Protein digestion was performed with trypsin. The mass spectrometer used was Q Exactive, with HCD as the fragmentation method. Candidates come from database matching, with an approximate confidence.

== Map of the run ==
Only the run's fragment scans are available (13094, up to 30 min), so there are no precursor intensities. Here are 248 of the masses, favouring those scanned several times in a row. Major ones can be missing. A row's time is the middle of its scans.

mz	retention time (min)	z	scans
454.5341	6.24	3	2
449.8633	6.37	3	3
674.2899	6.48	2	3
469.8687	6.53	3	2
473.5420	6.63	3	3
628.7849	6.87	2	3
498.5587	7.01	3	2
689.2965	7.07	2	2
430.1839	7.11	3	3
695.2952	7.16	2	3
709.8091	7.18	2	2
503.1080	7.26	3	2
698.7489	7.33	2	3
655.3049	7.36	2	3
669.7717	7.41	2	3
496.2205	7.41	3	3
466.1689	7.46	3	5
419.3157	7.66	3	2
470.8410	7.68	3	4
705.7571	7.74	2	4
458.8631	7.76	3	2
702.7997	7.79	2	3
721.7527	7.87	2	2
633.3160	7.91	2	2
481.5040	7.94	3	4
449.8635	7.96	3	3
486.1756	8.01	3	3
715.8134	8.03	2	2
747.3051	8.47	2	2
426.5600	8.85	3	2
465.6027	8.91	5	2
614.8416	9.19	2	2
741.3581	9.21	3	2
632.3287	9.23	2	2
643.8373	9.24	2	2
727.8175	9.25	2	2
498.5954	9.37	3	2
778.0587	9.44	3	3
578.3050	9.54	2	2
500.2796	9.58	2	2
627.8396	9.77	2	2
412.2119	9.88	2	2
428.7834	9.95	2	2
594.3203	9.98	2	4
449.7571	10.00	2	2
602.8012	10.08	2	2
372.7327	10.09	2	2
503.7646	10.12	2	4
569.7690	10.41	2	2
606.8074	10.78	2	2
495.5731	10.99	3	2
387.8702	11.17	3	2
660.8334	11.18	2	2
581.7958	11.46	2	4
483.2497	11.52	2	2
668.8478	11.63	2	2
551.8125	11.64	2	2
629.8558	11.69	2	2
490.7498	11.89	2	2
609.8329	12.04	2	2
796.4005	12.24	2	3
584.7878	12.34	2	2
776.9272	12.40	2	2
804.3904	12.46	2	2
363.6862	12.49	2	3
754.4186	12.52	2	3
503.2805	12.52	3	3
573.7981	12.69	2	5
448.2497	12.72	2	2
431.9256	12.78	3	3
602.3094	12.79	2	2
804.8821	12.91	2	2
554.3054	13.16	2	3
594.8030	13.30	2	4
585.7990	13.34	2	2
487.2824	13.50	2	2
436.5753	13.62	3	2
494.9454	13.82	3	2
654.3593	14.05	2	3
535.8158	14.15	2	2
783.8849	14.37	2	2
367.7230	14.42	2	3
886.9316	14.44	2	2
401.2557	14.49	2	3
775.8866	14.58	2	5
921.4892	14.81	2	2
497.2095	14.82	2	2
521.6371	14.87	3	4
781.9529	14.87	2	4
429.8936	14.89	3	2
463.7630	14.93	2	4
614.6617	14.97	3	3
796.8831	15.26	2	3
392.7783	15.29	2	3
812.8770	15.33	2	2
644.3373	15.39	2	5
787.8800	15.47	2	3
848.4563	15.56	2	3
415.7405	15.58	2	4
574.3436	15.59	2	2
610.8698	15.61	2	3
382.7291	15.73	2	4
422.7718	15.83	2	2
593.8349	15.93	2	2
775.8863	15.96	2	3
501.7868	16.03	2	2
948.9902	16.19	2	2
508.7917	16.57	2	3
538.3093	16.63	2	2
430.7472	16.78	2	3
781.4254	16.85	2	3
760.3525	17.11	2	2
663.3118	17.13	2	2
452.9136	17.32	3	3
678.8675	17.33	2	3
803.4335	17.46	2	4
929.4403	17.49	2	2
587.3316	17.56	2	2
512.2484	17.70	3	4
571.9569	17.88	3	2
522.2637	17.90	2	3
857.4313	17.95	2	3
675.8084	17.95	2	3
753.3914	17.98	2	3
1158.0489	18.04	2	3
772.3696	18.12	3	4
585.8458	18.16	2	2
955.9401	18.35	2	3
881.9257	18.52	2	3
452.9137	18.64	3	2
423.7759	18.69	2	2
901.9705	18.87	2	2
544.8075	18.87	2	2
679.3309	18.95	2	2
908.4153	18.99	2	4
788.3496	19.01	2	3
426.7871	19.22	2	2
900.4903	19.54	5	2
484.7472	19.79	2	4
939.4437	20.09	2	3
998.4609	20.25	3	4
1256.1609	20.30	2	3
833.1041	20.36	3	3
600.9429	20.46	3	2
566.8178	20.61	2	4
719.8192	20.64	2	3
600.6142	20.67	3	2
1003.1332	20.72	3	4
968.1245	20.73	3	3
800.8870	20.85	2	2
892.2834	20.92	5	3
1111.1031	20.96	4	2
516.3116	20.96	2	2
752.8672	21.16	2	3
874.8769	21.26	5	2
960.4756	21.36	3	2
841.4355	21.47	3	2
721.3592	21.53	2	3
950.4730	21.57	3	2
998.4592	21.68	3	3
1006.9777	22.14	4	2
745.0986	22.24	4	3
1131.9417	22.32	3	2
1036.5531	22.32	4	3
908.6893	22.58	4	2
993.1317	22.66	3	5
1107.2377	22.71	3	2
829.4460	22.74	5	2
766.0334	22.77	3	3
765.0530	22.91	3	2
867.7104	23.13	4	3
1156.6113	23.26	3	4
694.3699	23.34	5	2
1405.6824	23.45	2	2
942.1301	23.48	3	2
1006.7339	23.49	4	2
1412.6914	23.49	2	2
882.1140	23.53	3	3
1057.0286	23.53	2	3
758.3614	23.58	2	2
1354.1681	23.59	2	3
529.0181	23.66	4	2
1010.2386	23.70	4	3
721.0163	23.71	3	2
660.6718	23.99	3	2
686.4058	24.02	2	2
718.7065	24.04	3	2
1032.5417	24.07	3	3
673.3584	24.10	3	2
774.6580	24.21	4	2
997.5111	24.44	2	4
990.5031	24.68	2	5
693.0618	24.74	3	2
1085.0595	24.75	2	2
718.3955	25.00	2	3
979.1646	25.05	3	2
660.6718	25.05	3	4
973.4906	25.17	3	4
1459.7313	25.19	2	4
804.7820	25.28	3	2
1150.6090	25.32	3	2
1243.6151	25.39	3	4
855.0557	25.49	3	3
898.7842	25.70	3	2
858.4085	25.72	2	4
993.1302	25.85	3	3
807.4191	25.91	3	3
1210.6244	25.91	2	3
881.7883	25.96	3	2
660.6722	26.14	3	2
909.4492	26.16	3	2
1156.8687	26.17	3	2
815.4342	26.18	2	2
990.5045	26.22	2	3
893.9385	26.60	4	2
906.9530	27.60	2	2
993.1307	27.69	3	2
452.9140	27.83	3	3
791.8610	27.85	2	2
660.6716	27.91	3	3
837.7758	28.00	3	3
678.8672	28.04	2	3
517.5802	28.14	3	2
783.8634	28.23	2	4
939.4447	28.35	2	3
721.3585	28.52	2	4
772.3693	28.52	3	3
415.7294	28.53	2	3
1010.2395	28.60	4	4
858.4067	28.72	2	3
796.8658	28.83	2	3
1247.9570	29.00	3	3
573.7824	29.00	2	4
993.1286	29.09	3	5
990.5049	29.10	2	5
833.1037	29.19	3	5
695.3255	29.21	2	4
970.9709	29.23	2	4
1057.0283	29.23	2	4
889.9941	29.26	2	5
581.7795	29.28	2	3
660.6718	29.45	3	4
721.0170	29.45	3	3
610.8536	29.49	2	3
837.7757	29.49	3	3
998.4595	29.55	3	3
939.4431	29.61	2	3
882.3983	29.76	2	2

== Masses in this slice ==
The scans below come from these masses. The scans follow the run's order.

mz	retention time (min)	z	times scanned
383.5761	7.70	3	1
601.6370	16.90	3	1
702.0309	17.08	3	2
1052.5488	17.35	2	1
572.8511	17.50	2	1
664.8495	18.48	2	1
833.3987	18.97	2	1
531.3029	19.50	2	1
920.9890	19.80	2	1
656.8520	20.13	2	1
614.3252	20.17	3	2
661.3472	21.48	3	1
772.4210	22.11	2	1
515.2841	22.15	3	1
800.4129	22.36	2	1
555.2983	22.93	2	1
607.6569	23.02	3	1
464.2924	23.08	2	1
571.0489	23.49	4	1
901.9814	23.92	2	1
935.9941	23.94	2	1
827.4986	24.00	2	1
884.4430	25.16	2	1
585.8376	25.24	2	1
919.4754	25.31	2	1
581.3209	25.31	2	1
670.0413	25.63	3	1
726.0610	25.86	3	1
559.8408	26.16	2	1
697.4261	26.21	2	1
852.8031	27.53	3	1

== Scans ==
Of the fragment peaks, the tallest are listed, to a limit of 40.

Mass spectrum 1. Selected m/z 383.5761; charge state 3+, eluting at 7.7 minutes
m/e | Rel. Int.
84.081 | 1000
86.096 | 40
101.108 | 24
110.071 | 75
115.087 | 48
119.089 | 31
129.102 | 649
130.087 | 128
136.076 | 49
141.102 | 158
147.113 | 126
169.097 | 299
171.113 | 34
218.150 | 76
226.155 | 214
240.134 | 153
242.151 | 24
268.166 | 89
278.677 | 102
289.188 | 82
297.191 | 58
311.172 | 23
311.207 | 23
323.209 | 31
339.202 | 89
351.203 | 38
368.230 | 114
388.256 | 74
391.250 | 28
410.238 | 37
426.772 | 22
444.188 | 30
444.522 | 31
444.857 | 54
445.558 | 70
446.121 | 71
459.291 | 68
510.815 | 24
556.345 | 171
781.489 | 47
Assigned peaks: 147.113 -> y1 +K | 218.150 -> y2 +A | 289.188 -> y3 +A | 388.256 -> y4 +V | 459.291 -> y5 +A | 556.345 -> y6 +P | 278.677 -> y6++ | 781.489 -> y8 +PK | 391.250 -> y8++ | 426.772 -> y9++ +A | 510.815 -> y11++ +PA | 226.155 -> b2 +KP | 297.191 -> b3 +A | 368.230 -> b4 +A | 129.102 -> y1-H2O | 130.087 -> y1-NH3 | 351.203 -> b4-NH3 | 101.108 -> a1 | 240.134 -> PAA internal | 242.151 -> AVA internal | 268.166 -> PAV internal | 323.209 -> PKP internal | 339.202 -> PAVA internal | 410.238 -> PAVAA internal | 84.081 -> imm. K-NH3
Leading candidate: KPAAPKPAVAAK - probable

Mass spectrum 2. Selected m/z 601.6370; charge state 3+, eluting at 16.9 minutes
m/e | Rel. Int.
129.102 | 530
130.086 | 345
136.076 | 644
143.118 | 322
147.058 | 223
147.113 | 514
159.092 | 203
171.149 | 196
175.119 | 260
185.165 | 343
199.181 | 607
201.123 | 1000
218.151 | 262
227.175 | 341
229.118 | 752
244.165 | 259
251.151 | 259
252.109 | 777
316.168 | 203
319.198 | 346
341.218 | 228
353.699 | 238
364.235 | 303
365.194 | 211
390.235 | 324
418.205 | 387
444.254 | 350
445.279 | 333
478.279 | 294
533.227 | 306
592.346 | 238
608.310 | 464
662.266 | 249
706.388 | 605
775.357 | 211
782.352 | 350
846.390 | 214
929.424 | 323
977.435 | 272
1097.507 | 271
Assigned peaks: 147.113 -> y1 +K | 218.151 -> y2 +A | 319.198 -> y3 +T | 390.235 -> y4 +A | 608.310 -> y6 +SM | 782.352 -> y7 +C[Propionamide] | 929.424 -> y8 +F | 1097.507 -> y10 +PA | 229.118 -> b2 +VE | 592.346 -> b5 +LLH | 706.388 -> b6 +N | 353.699 -> b6++ | 129.102 -> y1-H2O | 130.086 -> y1-NH3 | 201.123 -> a2 | 199.181 -> LL-CO internal | 227.175 -> LL internal | 251.151 -> LH internal | 252.109 -> HN internal | 316.168 -> PAF internal | 364.235 -> LLH internal | 365.194 -> LHN internal | 478.279 -> LLHN internal
Leading candidate: VELLHNPAFC[Propionamide]SMATAK - probable

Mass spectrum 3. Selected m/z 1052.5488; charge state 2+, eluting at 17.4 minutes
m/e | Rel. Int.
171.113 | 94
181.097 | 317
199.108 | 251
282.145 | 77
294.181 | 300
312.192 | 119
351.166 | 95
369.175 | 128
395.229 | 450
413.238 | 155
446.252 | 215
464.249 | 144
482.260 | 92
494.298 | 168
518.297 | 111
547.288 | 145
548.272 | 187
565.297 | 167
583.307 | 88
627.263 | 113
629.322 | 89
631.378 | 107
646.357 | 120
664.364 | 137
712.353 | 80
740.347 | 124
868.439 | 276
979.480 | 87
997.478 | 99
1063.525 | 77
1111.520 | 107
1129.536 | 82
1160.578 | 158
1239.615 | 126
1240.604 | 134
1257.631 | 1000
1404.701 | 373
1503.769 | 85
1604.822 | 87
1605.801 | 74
Assigned peaks: 518.297 -> y4 | 631.378 -> y5 +L | 1063.525 -> y9 | 1160.578 -> y10 +P | 1257.631 -> y11 +P | 629.322 -> y11++ | 1404.701 -> y12 +F | 1503.769 -> y13 +V | 1604.822 -> y14 +T | 1239.615 -> y11-H2O | 1240.604 -> y11-NH3 | 369.175 -> b4-H2O | 482.260 -> b5-H2O | 583.307 -> b6-H2O | 171.113 -> TP-CO internal | 181.097 -> TP-H2O internal | 199.108 -> TP internal | 282.145 -> PPS internal | 294.181 -> PTL-H2O internal | 312.192 -> PTL internal | 413.238 -> TPTL internal | 627.263 -> PPSSEE internal
Leading candidate: STPTLTVFPPSSEELKENK - confident

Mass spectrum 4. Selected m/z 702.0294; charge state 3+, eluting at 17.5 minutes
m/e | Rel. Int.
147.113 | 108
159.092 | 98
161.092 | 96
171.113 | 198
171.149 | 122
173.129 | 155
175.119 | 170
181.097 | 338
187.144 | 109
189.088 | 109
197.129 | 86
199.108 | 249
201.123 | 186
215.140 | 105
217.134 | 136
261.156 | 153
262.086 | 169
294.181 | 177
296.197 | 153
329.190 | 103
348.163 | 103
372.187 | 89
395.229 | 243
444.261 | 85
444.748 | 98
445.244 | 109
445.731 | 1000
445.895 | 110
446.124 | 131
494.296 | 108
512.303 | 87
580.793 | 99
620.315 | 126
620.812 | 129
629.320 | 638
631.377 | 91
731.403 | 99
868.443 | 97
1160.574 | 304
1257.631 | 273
Same neutral mass as scan 3, at another charge and at about the same time. Recurring here: scan 3's y5, y10, y11 and y11++.
Assigned peaks: 147.113 -> y1 +K | 261.156 -> y2 +N | 631.377 -> y5 +LKE | 1160.574 -> y10 | 580.793 -> y10++ | 1257.631 -> y11 +P | 629.320 -> y11++ | 189.088 -> b2 +ST | 372.187 -> y3-H2O | 620.315 -> y11-H2O++ | 620.812 -> y11-NH3++ | 161.092 -> a2 | 445.244 -> TVFP internal
Leading candidate: STPTLTVFPPSSEELKENK - probable

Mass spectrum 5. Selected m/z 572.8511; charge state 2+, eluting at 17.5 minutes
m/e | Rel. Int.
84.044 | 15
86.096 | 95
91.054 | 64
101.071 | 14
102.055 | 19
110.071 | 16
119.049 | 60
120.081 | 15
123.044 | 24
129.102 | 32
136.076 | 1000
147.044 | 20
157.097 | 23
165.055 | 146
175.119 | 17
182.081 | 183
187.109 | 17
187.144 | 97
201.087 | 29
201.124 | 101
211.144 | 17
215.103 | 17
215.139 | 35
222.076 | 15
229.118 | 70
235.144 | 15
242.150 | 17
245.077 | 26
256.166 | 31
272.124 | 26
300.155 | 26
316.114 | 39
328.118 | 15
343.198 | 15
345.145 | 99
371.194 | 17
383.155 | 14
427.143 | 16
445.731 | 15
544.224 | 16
Assigned peaks: 215.139 -> b2 +TI | 129.102 -> y1-H2O | 187.144 -> a2 | 84.044 -> imm. Q-NH3 | 86.096 -> imm. L/I | 101.071 -> imm. Q
Leading candidate: TILQLGTAVTK - possible

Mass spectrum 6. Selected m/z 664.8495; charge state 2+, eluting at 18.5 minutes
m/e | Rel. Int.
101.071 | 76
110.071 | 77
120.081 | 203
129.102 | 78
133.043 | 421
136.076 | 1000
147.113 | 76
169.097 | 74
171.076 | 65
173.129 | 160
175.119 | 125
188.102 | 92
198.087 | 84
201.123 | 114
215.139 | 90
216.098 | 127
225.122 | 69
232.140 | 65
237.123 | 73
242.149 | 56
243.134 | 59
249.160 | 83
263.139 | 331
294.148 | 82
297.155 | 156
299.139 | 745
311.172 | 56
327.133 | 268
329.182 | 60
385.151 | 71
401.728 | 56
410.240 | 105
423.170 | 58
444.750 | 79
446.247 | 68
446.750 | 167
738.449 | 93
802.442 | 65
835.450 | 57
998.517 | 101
Assigned peaks: 147.113 -> y1 +K | 294.148 -> y2 +M[Oxidation] | 802.442 -> y7 | 401.728 -> y7++ | 327.133 -> b2 +YY | 129.102 -> y1-H2O | 738.449 -> y7-CH4SO | 299.139 -> a2 | 297.155 -> PAQ internal | 410.240 -> PAQL internal | 101.071 -> imm. Q | 136.076 -> imm. Y
Leading candidate: YYLSPAQLVM[Oxidation]K - probable

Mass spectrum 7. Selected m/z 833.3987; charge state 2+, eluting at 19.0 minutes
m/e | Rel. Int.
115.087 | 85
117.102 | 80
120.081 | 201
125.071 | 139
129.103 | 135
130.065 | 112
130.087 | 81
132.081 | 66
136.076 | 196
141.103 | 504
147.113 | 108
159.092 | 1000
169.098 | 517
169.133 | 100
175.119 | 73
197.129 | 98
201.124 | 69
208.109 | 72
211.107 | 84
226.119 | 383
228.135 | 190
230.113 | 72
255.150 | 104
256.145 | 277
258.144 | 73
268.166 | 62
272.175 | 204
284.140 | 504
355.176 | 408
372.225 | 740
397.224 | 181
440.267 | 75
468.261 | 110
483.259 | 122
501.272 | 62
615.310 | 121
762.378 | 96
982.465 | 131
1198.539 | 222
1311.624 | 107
Assigned peaks: 147.113 -> y1 +K | 372.225 -> y3 +PQ | 501.272 -> y4 +E | 615.310 -> y5 +N | 762.378 -> y6 +F | 982.465 -> y8 +GY | 1198.539 -> y10 +SE | 1311.624 -> y11 +L | 169.098 -> b2 +AP | 355.176 -> b3 +W | 468.261 -> b4 +L | 129.103 -> y1-H2O | 130.087 -> y1-NH3 | 258.144 -> y2-NH3 | 483.259 -> y4-H2O | 141.103 -> a2 | 440.267 -> a4 | 201.124 -> LS internal | 226.119 -> PQ internal | 256.145 -> PW-CO internal | 284.140 -> PW internal | 397.224 -> PWL internal | 120.081 -> imm. F | 136.076 -> imm. Y | 159.092 -> imm. W
Leading candidate: APWLSEGYFNEPQK - confident

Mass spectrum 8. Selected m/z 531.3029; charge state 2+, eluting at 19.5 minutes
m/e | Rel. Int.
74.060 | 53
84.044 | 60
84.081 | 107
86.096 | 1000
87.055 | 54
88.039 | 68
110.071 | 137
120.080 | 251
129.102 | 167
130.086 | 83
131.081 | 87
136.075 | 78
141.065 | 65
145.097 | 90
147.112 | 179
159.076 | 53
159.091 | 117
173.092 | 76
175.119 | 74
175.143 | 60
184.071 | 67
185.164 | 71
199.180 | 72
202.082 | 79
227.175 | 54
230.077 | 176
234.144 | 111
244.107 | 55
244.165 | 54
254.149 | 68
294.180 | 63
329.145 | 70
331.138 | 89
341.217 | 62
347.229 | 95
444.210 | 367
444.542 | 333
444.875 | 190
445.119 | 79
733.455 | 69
Assigned peaks: 147.112 -> y1 +K | 294.180 -> y2 +F | 733.455 -> y7 | 230.077 -> b2 +ND | 329.145 -> b3 +V | 129.102 -> y1-H2O | 130.086 -> y1-NH3 | 87.055 -> a1 | 202.082 -> a2 | 341.217 -> GVLA internal | 84.081 -> imm. K-NH3 | 86.096 -> imm. L/I | 88.039 -> imm. D | 120.080 -> imm. F
Leading candidate: NDVVGVLAFK - possible

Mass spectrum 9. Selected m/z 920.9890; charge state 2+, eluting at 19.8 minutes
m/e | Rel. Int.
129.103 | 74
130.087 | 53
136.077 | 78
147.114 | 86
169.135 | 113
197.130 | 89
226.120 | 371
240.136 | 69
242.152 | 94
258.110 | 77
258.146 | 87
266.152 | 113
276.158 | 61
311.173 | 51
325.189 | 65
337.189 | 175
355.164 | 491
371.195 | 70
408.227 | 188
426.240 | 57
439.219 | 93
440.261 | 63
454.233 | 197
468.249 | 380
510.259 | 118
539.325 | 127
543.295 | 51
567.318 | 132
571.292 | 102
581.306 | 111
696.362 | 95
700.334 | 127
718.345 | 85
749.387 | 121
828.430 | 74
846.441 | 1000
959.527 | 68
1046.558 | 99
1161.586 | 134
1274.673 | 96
Assigned peaks: 147.114 -> y1 +K | 276.158 -> y2 +E | 439.219 -> y3 +Y | 510.259 -> y4 +A | 749.387 -> y7 +PAA | 846.441 -> y8 +P | 959.527 -> y9 +L | 1046.558 -> y10 +S | 1161.586 -> y11 +D | 1274.673 -> y12 +I | 197.130 -> b2 +VP | 325.189 -> b3 +Q | 454.233 -> b4 +E | 567.318 -> b5 +L | 129.103 -> y1-H2O | 130.087 -> y1-NH3 | 258.146 -> y2-H2O | 828.430 -> y8-H2O | 169.135 -> a2 | 426.240 -> a4 | 539.325 -> a5 | 226.120 -> PQ internal | 240.136 -> PAA internal | 258.110 -> QE internal | 266.152 -> PPA internal | 311.173 -> PAAA internal | 337.189 -> PPAA internal | 355.164 -> PQE internal | 371.195 -> QEL internal | 408.227 -> PPAAA internal | 468.249 -> PQEL internal | 571.292 -> PPAAAY internal | 696.362 -> PQELID internal | 136.077 -> imm. Y
Leading candidate: VPQELIDSLPPAAAYEK - confident

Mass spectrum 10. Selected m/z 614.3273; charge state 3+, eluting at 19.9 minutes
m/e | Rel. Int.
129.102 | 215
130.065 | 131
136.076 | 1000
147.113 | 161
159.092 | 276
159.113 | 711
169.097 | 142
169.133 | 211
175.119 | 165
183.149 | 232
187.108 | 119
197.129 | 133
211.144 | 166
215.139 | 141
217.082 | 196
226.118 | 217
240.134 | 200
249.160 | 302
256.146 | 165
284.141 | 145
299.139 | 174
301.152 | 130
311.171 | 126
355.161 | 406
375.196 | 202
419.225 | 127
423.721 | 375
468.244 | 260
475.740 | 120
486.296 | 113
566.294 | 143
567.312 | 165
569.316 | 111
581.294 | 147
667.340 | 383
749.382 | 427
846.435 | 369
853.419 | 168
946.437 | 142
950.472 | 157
Same neutral mass as scan 9, in a different charge state and at about the same time. The peaks in common include that scan's b2, b5, y1, y7 and y8.
Assigned peaks: 147.113 -> y1 +K | 581.294 -> y5 | 749.382 -> y7 +PA | 375.196 -> y7++ | 846.435 -> y8 +P | 423.721 -> y8++ | 197.129 -> b2 +VP | 567.312 -> b5 +QEL | 129.102 -> y1-H2O | 169.133 -> a2 | 240.134 -> PAA internal | 311.171 -> PAAA internal | 355.161 -> PQE internal | 468.244 -> PQEL internal | 136.076 -> imm. Y
Leading candidate: VPQELIDSLPPAAAYEK - probable

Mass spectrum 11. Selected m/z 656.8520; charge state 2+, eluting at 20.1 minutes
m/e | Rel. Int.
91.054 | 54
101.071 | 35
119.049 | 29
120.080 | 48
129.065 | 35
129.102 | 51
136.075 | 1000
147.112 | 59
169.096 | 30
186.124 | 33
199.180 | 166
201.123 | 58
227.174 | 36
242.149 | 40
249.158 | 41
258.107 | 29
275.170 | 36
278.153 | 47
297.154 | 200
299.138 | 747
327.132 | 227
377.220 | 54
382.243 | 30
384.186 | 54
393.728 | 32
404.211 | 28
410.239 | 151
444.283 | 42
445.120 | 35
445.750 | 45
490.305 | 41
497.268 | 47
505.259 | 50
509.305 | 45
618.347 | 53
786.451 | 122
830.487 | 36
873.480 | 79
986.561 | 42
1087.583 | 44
Against scan 6, this peptide measures about 16.00 Da lighter. The peaks in common include scan 6's b2 and y1. Shifted by that mass, divided by the ion's charge: scan 6's y2 to 278.153, y7 to 786.451, y7++ to 393.728.
Assigned peaks: 147.112 -> y1 +K | 278.153 -> y2 +M | 377.220 -> y3 +V | 490.305 -> y4 +L | 786.451 -> y7 +PAQ | 393.728 -> y7++ | 873.480 -> y8 +S | 986.561 -> y9 +L | 327.132 -> b2 +YY | 129.102 -> y1-H2O | 299.138 -> a2 | 169.096 -> PA internal | 201.123 -> LS internal | 242.149 -> QL internal | 297.154 -> PAQ internal | 384.186 -> SPAQ internal | 410.239 -> PAQL internal | 509.305 -> PAQLV internal | 101.071 -> imm. Q | 136.075 -> imm. Y
Leading candidate: YYLSPAQLVMK - confident

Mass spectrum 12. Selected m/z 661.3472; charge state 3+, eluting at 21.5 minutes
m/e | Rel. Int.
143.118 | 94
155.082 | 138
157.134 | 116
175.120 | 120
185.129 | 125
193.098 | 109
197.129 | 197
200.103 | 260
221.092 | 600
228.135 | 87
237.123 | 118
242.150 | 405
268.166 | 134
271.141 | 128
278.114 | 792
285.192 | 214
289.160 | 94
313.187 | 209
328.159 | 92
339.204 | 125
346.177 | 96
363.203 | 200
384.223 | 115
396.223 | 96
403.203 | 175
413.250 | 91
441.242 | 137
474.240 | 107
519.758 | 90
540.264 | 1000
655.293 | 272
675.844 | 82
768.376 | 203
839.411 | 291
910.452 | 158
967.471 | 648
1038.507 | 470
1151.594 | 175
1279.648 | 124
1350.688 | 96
Assigned peaks: 175.120 -> y1 +R | 289.160 -> y2 +N | 403.203 -> y3 +N | 540.264 -> y4 +H | 655.293 -> y5 +D | 768.376 -> y6 +I | 839.411 -> y7 +A | 910.452 -> y8 +A | 967.471 -> y9 +G | 1038.507 -> y10 +A | 519.758 -> y10++ | 1151.594 -> y11 +L | 1279.648 -> y13 +GA | 1350.688 -> y14 +A | 675.844 -> y14++ | 221.092 -> b2 +YG | 278.114 -> b3 +G | 193.098 -> a2 | 157.134 -> AL-CO internal | 185.129 -> AL internal | 200.103 -> AGA internal | 228.135 -> GGL internal | 242.150 -> LGA internal | 271.141 -> AGAA internal | 313.187 -> GALA internal
Leading candidate: YGGLGALAGALAGAAIDHNNR - confident

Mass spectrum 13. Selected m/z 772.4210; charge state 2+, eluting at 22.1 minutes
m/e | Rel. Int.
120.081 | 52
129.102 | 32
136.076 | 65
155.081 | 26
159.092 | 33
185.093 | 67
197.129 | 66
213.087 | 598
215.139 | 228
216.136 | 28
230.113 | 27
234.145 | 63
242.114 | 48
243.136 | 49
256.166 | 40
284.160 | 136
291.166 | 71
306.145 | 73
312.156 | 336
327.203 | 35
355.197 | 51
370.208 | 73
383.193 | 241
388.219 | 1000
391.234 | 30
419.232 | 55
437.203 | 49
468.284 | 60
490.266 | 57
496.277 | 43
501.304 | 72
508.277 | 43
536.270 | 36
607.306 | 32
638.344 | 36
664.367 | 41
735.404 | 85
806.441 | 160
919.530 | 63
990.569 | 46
Assigned peaks: 234.145 -> y2 +SK | 291.166 -> y3 +G | 388.219 -> y4 +P | 501.304 -> y5 +I | 664.367 -> y6 +Y | 735.404 -> y7 +A | 806.441 -> y8 +A | 919.530 -> y9 +I | 990.569 -> y10 +A | 243.136 -> b2 +EL | 129.102 -> y1-H2O | 216.136 -> y2-H2O | 370.208 -> y4-H2O | 437.203 -> b4-H2O | 536.270 -> b5-H2O | 607.306 -> b6-H2O | 215.139 -> a2 | 155.081 -> PG internal | 185.093 -> PD-CO internal | 213.087 -> PD internal | 242.114 -> PGS internal | 256.166 -> AIA internal | 306.145 -> AAY internal | 312.156 -> PDV internal | 327.203 -> AIAA internal | 355.197 -> IPGS internal | 383.193 -> PDVA internal | 419.232 -> IAAY internal | 496.277 -> PDVAI internal | 136.076 -> imm. Y
Leading candidate: ELPDVAIAAYIPGSK - confident

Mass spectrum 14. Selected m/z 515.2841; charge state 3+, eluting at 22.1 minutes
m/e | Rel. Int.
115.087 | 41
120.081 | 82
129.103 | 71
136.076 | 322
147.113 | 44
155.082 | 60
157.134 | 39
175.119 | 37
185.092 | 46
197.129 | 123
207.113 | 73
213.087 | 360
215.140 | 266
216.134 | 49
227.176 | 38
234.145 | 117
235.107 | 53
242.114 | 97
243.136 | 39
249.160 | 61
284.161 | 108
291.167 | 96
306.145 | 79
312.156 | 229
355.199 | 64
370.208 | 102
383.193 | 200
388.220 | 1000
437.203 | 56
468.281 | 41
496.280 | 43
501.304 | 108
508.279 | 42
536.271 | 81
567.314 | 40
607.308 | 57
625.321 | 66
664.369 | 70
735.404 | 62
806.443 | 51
The same neutral mass as scan 13, at another charge and at about the same time. The peaks in common include scan 13's b2, y2, y3, y4, y5, y6, y7 and y8.
Assigned peaks: 147.113 -> y1 +K | 234.145 -> y2 +S | 291.167 -> y3 +G | 388.220 -> y4 +P | 501.304 -> y5 +I | 664.369 -> y6 +Y | 735.404 -> y7 +A | 806.443 -> y8 +A | 243.136 -> b2 +EL | 625.321 -> b6 | 129.103 -> y1-H2O | 216.134 -> y2-H2O | 370.208 -> y4-H2O | 437.203 -> b4-H2O | 536.271 -> b5-H2O | 607.308 -> b6-H2O | 215.140 -> a2 | 155.082 -> PG internal | 185.092 -> PD-CO internal | 207.113 -> AY-CO internal | 213.087 -> PD internal | 235.107 -> AY internal | 242.114 -> PGS internal | 306.145 -> AAY internal | 312.156 -> PDV internal | 355.199 -> IPGS internal | 383.193 -> PDVA internal | 496.280 -> PDVAI internal | 567.314 -> PDVAIA internal | 136.076 -> imm. Y
Leading candidate: ELPDVAIAAYIPGSK - confident

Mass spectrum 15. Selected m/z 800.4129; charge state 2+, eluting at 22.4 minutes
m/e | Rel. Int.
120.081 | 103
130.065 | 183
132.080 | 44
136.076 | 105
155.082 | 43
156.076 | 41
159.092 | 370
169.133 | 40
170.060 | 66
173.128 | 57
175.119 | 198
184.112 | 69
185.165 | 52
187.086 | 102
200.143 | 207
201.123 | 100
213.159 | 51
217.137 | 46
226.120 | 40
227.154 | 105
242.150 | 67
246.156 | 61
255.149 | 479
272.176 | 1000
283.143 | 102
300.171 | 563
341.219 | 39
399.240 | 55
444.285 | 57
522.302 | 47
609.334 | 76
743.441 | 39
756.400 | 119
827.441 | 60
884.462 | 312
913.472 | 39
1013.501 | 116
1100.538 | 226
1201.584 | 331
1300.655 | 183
Assigned peaks: 175.119 -> y1 +R | 246.156 -> y2 +A | 522.302 -> y4 +YL | 609.334 -> y5 +S | 756.400 -> y6 +F | 827.441 -> y7 +A | 884.462 -> y8 +G | 1013.501 -> y9 +E | 1100.538 -> y10 +S | 1201.584 -> y11 +T | 1300.655 -> y12 +V | 300.171 -> b2 +WL | 399.240 -> b3 +V | 272.176 -> a2 | 173.128 -> VT-CO internal | 185.165 -> LV-CO internal | 201.123 -> VT internal | 213.159 -> LV internal | 120.081 -> imm. F | 136.076 -> imm. Y | 159.092 -> imm. W
Leading candidate: WLVTSEGAFSYLAR - confident

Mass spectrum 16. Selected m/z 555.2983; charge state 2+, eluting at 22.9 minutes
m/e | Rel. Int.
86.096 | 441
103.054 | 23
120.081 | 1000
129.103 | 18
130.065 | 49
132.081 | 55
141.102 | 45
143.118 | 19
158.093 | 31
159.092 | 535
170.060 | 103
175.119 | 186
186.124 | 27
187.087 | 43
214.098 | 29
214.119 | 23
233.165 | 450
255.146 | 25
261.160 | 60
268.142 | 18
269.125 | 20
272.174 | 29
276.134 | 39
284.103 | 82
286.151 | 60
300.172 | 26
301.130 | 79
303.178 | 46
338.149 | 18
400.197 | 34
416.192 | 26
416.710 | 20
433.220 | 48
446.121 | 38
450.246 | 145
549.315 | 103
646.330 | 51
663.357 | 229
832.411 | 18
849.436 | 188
Assigned peaks: 175.119 -> y1 +R | 303.178 -> y2 +Q | 450.246 -> y3 +F | 549.315 -> y4 +V | 663.357 -> y5 +N | 849.436 -> y6 +W | 261.160 -> b2 +FL | 158.093 -> y1-NH3 | 286.151 -> y2-NH3 | 433.220 -> y3-NH3 | 646.330 -> y5-NH3 | 832.411 -> y6-NH3 | 416.710 -> y6-NH3++ | 233.165 -> a2 | 186.124 -> NV-CO internal | 214.119 -> NV internal | 272.174 -> LW-CO internal | 276.134 -> FQ internal | 300.172 -> LW internal | 301.130 -> WN internal | 400.197 -> WNV internal | 86.096 -> imm. L/I | 120.081 -> imm. F | 159.092 -> imm. W
Leading candidate: FLWNVFQR - confident

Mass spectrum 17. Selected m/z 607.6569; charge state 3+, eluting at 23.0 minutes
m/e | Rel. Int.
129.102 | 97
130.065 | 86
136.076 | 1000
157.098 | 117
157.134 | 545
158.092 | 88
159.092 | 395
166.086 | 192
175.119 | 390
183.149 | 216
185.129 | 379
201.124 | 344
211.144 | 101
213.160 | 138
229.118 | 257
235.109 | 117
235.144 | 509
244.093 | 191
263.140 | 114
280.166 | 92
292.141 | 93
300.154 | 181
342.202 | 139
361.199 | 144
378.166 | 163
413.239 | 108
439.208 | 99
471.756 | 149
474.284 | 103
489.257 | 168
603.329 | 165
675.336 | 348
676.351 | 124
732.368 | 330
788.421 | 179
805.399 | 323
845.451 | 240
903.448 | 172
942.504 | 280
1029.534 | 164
Assigned peaks: 805.399 -> y7 | 263.140 -> b2 +YV | 378.166 -> b3 +D | 129.102 -> y1-H2O | 235.144 -> a2 | 292.141 -> PGH internal | 300.154 -> ALD internal | 342.202 -> DLI internal | 413.239 -> DLIA internal | 439.208 -> PGHF internal | 136.076 -> imm. Y
Leading candidate: YVDLIALDIPGHFYGK - possible

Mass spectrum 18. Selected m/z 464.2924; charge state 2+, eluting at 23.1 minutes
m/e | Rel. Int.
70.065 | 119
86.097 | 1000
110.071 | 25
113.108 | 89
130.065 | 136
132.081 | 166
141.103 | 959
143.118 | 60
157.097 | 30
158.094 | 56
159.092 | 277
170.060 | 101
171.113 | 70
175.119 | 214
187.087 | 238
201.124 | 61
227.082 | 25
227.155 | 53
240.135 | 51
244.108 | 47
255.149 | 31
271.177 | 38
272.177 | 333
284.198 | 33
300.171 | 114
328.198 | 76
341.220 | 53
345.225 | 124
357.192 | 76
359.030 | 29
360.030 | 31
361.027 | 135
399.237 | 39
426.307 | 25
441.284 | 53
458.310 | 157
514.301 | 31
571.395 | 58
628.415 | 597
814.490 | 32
Assigned peaks: no ion series assigned
Leading candidate: unidentified

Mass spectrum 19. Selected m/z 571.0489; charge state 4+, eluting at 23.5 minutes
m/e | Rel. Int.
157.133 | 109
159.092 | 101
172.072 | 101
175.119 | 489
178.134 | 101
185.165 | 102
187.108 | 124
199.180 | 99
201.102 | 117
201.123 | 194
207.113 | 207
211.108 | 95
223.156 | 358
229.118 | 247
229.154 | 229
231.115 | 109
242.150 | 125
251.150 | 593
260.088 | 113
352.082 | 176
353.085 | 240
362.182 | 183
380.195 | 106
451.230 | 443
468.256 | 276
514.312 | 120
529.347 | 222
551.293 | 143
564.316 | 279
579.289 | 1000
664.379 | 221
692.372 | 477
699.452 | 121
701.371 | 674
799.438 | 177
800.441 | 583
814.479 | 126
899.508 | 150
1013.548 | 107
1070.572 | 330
Assigned peaks: 175.119 -> y1 +R | 564.316 -> y4 +LFE | 701.371 -> y5 +H | 800.441 -> y6 +V | 899.508 -> y7 +V | 1013.548 -> y8 +N | 1070.572 -> y9 +G | 251.150 -> b2 +HI | 380.195 -> b3 +E | 451.230 -> b4 +A | 579.289 -> b5 +Q | 692.372 -> b6 +I | 362.182 -> b3-H2O | 223.156 -> a2 | 551.293 -> a5 | 664.379 -> a6 | 172.072 -> GN internal | 242.150 -> QI internal | 260.088 -> GDS internal
Leading candidate: HIEAQILGDSFGNVVHLFER - confident

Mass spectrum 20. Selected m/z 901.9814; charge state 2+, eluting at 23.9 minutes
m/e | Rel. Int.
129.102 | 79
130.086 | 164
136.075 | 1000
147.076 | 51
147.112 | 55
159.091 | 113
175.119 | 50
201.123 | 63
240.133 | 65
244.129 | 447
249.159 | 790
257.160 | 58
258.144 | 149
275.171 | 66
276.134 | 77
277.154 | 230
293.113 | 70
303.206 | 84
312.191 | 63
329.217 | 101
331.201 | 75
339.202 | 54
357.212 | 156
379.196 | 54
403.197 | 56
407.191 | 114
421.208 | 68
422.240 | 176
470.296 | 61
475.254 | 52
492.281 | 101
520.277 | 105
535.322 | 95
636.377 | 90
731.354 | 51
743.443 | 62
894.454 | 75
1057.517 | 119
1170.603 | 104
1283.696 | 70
Assigned peaks: 147.112 -> y1 +K | 275.171 -> y2 +Q | 422.240 -> y3 +F | 535.322 -> y4 +L | 636.377 -> y5 +T | 894.454 -> y7 +EE | 1057.517 -> y8 +Y | 1170.603 -> y9 +L | 1283.696 -> y10 +I | 277.154 -> b2 +YI | 421.208 -> b4 +SG | 520.277 -> b5 +V | 129.102 -> y1-H2O | 130.086 -> y1-NH3 | 257.160 -> y2-H2O | 258.144 -> y2-NH3 | 403.197 -> b4-H2O | 249.159 -> a2 | 492.281 -> a5 | 201.123 -> IS internal | 244.129 -> SGV internal | 276.134 -> FQ internal | 293.113 -> YE internal | 357.212 -> ISGV internal | 136.075 -> imm. Y
Leading candidate: YISGVILYEETLFQK - confident

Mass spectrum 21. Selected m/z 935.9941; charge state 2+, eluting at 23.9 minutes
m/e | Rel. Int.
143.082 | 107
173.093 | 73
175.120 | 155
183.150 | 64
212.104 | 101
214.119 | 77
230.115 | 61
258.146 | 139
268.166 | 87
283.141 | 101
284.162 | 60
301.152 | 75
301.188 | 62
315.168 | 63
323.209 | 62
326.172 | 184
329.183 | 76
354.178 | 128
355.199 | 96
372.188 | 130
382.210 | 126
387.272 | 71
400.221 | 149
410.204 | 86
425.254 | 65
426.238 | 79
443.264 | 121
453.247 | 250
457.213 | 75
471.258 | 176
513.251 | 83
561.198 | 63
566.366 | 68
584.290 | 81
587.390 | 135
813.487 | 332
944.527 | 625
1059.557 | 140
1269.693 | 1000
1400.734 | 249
Assigned peaks: 175.120 -> y1 +R | 387.272 -> y3 +LV | 587.390 -> y5 +SI | 813.487 -> y7 +PE | 944.527 -> y8 +M | 1059.557 -> y9 +D | 1269.693 -> y11 +PL | 1400.734 -> y12 +M | 143.082 -> b2 +AA | 214.119 -> b3 +A | 315.168 -> b4 +T | 372.188 -> b5 +G | 471.258 -> b6 +V | 354.178 -> b5-H2O | 453.247 -> b6-H2O | 584.290 -> b7-H2O | 443.264 -> a6 | 173.093 -> AT internal | 212.104 -> ATG-H2O internal | 230.115 -> ATG internal | 258.146 -> TGV internal | 301.152 -> AATG internal | 326.172 -> PLD internal | 329.183 -> ATGV internal | 457.213 -> MPLD internal
Leading candidate: AAATGVMPLDMPESILVR - confident

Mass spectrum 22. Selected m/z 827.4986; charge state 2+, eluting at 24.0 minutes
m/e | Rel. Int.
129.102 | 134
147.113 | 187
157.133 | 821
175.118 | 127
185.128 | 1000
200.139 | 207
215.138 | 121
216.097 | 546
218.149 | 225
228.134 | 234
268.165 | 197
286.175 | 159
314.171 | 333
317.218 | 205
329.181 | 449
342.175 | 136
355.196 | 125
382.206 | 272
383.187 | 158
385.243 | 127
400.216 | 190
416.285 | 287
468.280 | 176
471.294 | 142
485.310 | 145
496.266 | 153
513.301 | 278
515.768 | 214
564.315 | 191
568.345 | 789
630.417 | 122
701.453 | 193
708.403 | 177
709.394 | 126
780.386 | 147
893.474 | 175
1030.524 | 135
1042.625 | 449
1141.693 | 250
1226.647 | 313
Assigned peaks: 147.113 -> y1 +K | 218.149 -> y2 +A | 317.218 -> y3 +V | 416.285 -> y4 +V | 630.417 -> y6 +TI | 701.453 -> y7 +A | 1042.625 -> y11 | 1141.693 -> y12 +V | 185.128 -> b2 +AL | 286.175 -> b3 +T | 400.216 -> b4 +N | 513.301 -> b5 +L | 129.102 -> y1-H2O | 200.139 -> y2-H2O | 268.165 -> b3-H2O | 382.206 -> b4-H2O | 157.133 -> a2 | 485.310 -> a5 | 215.138 -> LT internal | 216.097 -> TN internal | 228.134 -> NL internal | 329.181 -> LTN internal | 342.175 -> VGNA internal | 385.243 -> VATI internal
Leading candidate: ALTNLVGNAVATIVVAK - confident

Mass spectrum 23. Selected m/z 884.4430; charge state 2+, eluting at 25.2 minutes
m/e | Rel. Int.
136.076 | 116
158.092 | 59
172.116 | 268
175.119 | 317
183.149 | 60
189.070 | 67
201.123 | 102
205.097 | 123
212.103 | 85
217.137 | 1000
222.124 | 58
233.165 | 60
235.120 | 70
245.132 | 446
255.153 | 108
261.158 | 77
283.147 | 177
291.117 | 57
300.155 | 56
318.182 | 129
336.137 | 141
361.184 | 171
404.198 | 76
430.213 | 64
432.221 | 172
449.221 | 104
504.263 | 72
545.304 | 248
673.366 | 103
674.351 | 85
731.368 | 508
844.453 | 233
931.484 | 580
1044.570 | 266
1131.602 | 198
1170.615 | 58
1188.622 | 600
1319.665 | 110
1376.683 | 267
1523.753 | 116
Assigned peaks: 175.119 -> y1 +R | 361.184 -> y3 +GE | 432.221 -> y4 +A | 545.304 -> y5 +L | 674.351 -> y6 +E | 731.368 -> y7 +G | 844.453 -> y8 +L | 931.484 -> y9 +S | 1044.570 -> y10 +L | 1131.602 -> y11 +S | 1188.622 -> y12 +G | 1319.665 -> y13 +M | 1376.683 -> y14 +G | 1523.753 -> y15 +F | 245.132 -> b2 +ML | 449.221 -> b4 +FG | 158.092 -> y1-NH3 | 1170.615 -> y12-H2O | 217.137 -> a2 | 189.070 -> GM internal | 201.123 -> SL internal | 205.097 -> FG internal | 233.165 -> LF-CO internal | 261.158 -> LF internal | 300.155 -> LGE internal | 318.182 -> LFG internal | 336.137 -> FGM internal
Leading candidate: MLFGMGSLSLGELAGER - confident

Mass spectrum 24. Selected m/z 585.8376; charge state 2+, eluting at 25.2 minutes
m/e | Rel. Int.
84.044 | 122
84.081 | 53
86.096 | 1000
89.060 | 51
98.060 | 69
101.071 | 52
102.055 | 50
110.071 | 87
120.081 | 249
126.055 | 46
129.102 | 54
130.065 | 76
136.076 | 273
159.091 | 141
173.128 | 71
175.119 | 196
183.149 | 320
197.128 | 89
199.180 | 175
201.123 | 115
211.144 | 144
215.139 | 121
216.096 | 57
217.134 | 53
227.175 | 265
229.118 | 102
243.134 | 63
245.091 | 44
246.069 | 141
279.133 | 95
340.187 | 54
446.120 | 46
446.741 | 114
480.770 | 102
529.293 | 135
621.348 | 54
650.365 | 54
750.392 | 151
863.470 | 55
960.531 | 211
Assigned peaks: 175.119 -> y1 +R | 621.348 -> y4 +LFW | 750.392 -> y5 +E | 863.470 -> y6 +I | 960.531 -> y7 +P | 480.770 -> y7++ | 529.293 -> y8++ +P | 211.144 -> b2 +IP | 183.149 -> a2 | 215.139 -> IE-CO internal | 243.134 -> IE internal | 340.187 -> PIE internal | 84.044 -> imm. E-H2O | 86.096 -> imm. L/I | 102.055 -> imm. E | 120.081 -> imm. F | 159.091 -> imm. W
Leading candidate: IPPIELFWR - confident

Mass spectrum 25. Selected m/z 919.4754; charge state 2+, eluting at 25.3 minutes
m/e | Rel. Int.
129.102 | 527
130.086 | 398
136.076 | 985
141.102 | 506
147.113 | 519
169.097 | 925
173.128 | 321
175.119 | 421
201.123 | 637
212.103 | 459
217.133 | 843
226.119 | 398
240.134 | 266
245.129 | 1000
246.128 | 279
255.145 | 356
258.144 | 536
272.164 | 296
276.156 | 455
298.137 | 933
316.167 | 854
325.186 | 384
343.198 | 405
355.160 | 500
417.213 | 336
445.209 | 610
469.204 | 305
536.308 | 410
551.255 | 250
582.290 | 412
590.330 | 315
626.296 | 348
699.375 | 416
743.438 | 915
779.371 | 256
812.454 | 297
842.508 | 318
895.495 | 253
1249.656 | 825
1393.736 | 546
Assigned peaks: 147.113 -> y1 +K | 276.156 -> y2 +E | 536.308 -> y4 +FI | 699.375 -> y5 +Y | 812.454 -> y6 +L | 1393.736 -> y11 | 245.129 -> b2 +FP | 316.167 -> b3 +A | 445.209 -> b4 +E | 129.102 -> y1-H2O | 130.086 -> y1-NH3 | 258.144 -> y2-H2O | 217.133 -> a2 | 417.213 -> a4 | 355.160 -> EPQ internal | 469.204 -> PQEN internal | 582.290 -> PQENI internal | 136.076 -> imm. Y
Leading candidate: FPAEPQENILYFIEK - confident

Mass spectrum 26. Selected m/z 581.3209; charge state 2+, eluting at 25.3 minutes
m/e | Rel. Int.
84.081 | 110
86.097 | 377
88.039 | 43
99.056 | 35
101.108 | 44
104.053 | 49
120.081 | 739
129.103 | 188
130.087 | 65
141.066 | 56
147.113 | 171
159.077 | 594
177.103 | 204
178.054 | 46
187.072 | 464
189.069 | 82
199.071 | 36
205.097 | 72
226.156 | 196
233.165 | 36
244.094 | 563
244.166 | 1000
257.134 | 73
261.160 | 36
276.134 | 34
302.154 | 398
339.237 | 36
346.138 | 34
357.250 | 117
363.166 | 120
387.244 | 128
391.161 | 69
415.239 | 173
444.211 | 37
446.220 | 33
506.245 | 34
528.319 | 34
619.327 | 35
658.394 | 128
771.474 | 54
Assigned peaks: 147.113 -> y1 +K | 244.166 -> y2 +P | 357.250 -> y3 +I | 658.394 -> y6 +GMI | 771.474 -> y7 +L | 187.072 -> b2 +DA | 244.094 -> b3 +G | 391.161 -> b4 +F | 129.103 -> y1-H2O | 130.087 -> y1-NH3 | 226.156 -> y2-H2O | 339.237 -> y3-H2O | 88.039 -> a1 | 159.077 -> a2 | 363.166 -> a4 | 177.103 -> GF-CO internal | 189.069 -> GM internal | 205.097 -> GF internal | 233.165 -> FL-CO internal | 261.160 -> FL internal | 276.134 -> AGF internal | 302.154 -> LGM internal | 415.239 -> LGMI internal | 84.081 -> imm. K-NH3 | 86.097 -> imm. L/I | 101.108 -> imm. K | 104.053 -> imm. M | 120.081 -> imm. F
Leading candidate: DAGFLGMIIPK - confident

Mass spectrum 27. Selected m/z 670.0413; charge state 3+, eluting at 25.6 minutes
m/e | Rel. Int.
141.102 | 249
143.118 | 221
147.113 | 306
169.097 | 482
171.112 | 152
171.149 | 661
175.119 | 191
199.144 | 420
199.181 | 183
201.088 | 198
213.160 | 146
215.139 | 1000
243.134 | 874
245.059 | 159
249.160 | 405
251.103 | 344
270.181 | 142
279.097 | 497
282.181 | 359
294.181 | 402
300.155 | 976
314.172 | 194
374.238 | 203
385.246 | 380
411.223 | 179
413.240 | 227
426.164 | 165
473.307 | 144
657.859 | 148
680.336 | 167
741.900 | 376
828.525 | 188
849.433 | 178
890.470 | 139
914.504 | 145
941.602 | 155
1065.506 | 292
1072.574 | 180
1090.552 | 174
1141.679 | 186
Assigned peaks: 147.113 -> y1 +K | 294.181 -> y2 +F | 914.504 -> y8 | 1072.574 -> y10 +SA | 657.859 -> y12++ +LE | 741.900 -> y14++ +PA | 243.134 -> b2 +LE | 300.155 -> b3 +G | 413.240 -> b4 +I | 215.139 -> a2 | 385.246 -> a4 | 282.181 -> IPA internal | 314.172 -> ALE internal | 411.223 -> PALE internal
Leading candidate: LEGIIPALESAHALAEVFK - confident

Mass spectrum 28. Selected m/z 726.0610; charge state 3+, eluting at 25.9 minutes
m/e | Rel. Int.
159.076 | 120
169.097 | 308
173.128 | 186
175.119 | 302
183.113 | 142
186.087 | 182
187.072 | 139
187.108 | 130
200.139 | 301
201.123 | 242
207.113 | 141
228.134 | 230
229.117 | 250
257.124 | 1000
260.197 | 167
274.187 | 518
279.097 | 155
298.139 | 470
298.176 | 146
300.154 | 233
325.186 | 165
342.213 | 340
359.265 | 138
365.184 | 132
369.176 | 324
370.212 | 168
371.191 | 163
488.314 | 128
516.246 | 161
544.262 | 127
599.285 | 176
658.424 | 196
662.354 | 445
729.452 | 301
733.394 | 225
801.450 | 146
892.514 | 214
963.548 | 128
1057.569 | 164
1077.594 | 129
Assigned peaks: 260.197 -> y2 +LK | 359.265 -> y3 +V | 488.314 -> y4 +E | 729.452 -> y7 +AAV | 892.514 -> y8 +Y | 963.548 -> y9 +A | 1077.594 -> y10 +N | 257.124 -> b3 +AAN | 370.212 -> b4 +I | 342.213 -> a4 | 298.139 -> PAE internal | 300.154 -> AVE internal | 325.186 -> NIP internal | 369.176 -> PAEA internal | 371.191 -> AAVE internal | 516.246 -> PAEAF internal
Leading candidate: AANIPAEAFTLNAYAAVEVLK - confident

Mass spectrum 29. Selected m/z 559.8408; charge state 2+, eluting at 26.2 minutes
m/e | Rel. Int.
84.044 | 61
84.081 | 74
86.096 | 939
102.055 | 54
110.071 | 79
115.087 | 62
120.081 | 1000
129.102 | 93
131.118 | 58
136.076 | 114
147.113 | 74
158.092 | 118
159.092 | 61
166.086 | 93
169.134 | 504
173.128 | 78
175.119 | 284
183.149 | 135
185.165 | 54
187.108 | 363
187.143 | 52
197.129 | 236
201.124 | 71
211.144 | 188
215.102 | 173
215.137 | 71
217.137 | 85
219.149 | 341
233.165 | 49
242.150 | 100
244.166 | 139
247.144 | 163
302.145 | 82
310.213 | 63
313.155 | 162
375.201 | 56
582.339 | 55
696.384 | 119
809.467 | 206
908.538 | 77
Assigned peaks: 175.119 -> y1 +R | 582.339 -> y4 +FIF | 696.384 -> y5 +N | 809.467 -> y6 +L | 908.538 -> y7 +V | 211.144 -> b2 +LP | 310.213 -> b3 +V | 158.092 -> y1-NH3 | 183.149 -> a2 | 169.134 -> PV-CO internal | 197.129 -> PV internal | 375.201 -> LNF internal | 86.096 -> imm. L/I | 120.081 -> imm. F
Leading candidate: LPVLNFIFR - confident

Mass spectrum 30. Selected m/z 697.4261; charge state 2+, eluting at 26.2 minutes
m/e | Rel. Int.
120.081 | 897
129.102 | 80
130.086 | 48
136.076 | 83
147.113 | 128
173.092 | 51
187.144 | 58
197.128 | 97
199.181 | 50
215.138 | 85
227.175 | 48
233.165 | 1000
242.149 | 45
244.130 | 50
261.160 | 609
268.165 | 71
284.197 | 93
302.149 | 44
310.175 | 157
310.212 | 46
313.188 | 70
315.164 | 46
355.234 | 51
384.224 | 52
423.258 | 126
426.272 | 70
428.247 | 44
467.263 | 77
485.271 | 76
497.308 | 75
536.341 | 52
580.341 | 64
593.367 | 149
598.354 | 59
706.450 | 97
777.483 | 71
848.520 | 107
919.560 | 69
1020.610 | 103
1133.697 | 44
Assigned peaks: 147.113 -> y1 +K | 310.175 -> y2 +Y | 423.258 -> y3 +L | 536.341 -> y4 +I | 593.367 -> y5 +G | 706.450 -> y6 +I | 777.483 -> y7 +A | 848.520 -> y8 +A | 919.560 -> y9 +A | 1020.610 -> y10 +T | 1133.697 -> y11 +L | 261.160 -> b2 +FL | 129.102 -> y1-H2O | 130.086 -> y1-NH3 | 233.165 -> a2 | 173.092 -> TA internal | 187.144 -> LT-CO internal | 197.128 -> LT-H2O internal | 199.181 -> LL-CO internal | 215.138 -> LT internal | 227.175 -> LL internal | 242.149 -> AIG internal | 244.130 -> TAA internal | 284.197 -> IGI internal | 313.188 -> AAIG internal | 315.164 -> TAAA internal | 355.234 -> AIGI internal | 120.081 -> imm. F | 136.076 -> imm. Y
Leading candidate: FLLTAAAIGILYK - confident

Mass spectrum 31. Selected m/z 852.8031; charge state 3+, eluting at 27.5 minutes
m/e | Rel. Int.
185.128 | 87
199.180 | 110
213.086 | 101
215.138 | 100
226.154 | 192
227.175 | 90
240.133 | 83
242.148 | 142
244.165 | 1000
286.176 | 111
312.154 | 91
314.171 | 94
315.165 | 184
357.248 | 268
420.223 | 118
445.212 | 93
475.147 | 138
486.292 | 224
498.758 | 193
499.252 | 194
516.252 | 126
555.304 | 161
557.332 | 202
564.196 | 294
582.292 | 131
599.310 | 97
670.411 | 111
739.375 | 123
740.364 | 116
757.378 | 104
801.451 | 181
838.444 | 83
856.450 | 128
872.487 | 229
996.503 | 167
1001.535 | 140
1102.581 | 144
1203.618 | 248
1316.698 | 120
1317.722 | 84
Assigned peaks: 244.165 -> y2 +PK | 357.248 -> y3 +L | 486.292 -> y4 +E | 557.332 -> y5 +A | 670.411 -> y6 +I | 801.451 -> y7 +M | 872.487 -> y8 +A | 1001.535 -> y9 +E | 1102.581 -> y10 +T | 1203.618 -> y11 +T | 1316.698 -> y12 +I | 286.176 -> b3 +TAL | 599.310 -> b6 +QNA | 757.378 -> b8 +AS | 856.450 -> b9 +V | 226.154 -> y2-H2O | 582.292 -> b6-NH3 | 739.375 -> b8-H2O | 740.364 -> b8-NH3 | 838.444 -> b9-H2O | 996.503 -> b11-H2O | 185.128 -> AL internal | 199.180 -> LL-CO internal | 215.138 -> IT internal | 227.175 -> LL internal | 242.148 -> LQ internal | 314.171 -> IAE internal | 445.212 -> EAMI internal
Leading candidate: TALQNAASVASLLITTEAMIAELPK - confident

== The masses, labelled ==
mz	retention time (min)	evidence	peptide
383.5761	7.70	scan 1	KPAAPKPAVAAK
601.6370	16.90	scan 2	VELLHNPAFC[Propionamide]SMATAK
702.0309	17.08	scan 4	STPTLTVFPPSSEELKENK
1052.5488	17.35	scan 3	STPTLTVFPPSSEELKENK
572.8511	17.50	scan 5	TILQLGTAVTK (uncertain)
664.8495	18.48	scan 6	YYLSPAQLVM[Oxidation]K
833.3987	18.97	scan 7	APWLSEGYFNEPQK
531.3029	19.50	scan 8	NDVVGVLAFK (uncertain)
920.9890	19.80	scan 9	VPQELIDSLPPAAAYEK
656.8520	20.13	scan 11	YYLSPAQLVMK
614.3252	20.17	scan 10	VPQELIDSLPPAAAYEK
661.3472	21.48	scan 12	YGGLGALAGALAGAAIDHNNR
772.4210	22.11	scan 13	ELPDVAIAAYIPGSK
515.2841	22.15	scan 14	ELPDVAIAAYIPGSK
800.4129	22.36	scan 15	WLVTSEGAFSYLAR
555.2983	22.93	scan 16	FLWNVFQR
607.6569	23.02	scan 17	YVDLIALDIPGHFYGK (uncertain)
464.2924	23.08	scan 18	unknown
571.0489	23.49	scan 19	HIEAQILGDSFGNVVHLFER
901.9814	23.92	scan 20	YISGVILYEETLFQK
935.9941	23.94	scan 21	AAATGVMPLDMPESILVR
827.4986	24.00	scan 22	ALTNLVGNAVATIVVAK
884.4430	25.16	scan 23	MLFGMGSLSLGELAGER
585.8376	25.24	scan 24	IPPIELFWR
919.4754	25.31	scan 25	FPAEPQENILYFIEK
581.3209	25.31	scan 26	DAGFLGMIIPK
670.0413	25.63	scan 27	LEGIIPALESAHALAEVFK
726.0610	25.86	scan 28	AANIPAEAFTLNAYAAVEVLK
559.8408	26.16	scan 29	LPVLNFIFR
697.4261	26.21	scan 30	FLLTAAAIGILYK
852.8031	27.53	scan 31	TALQNAASVASLLITTEAMIAELPK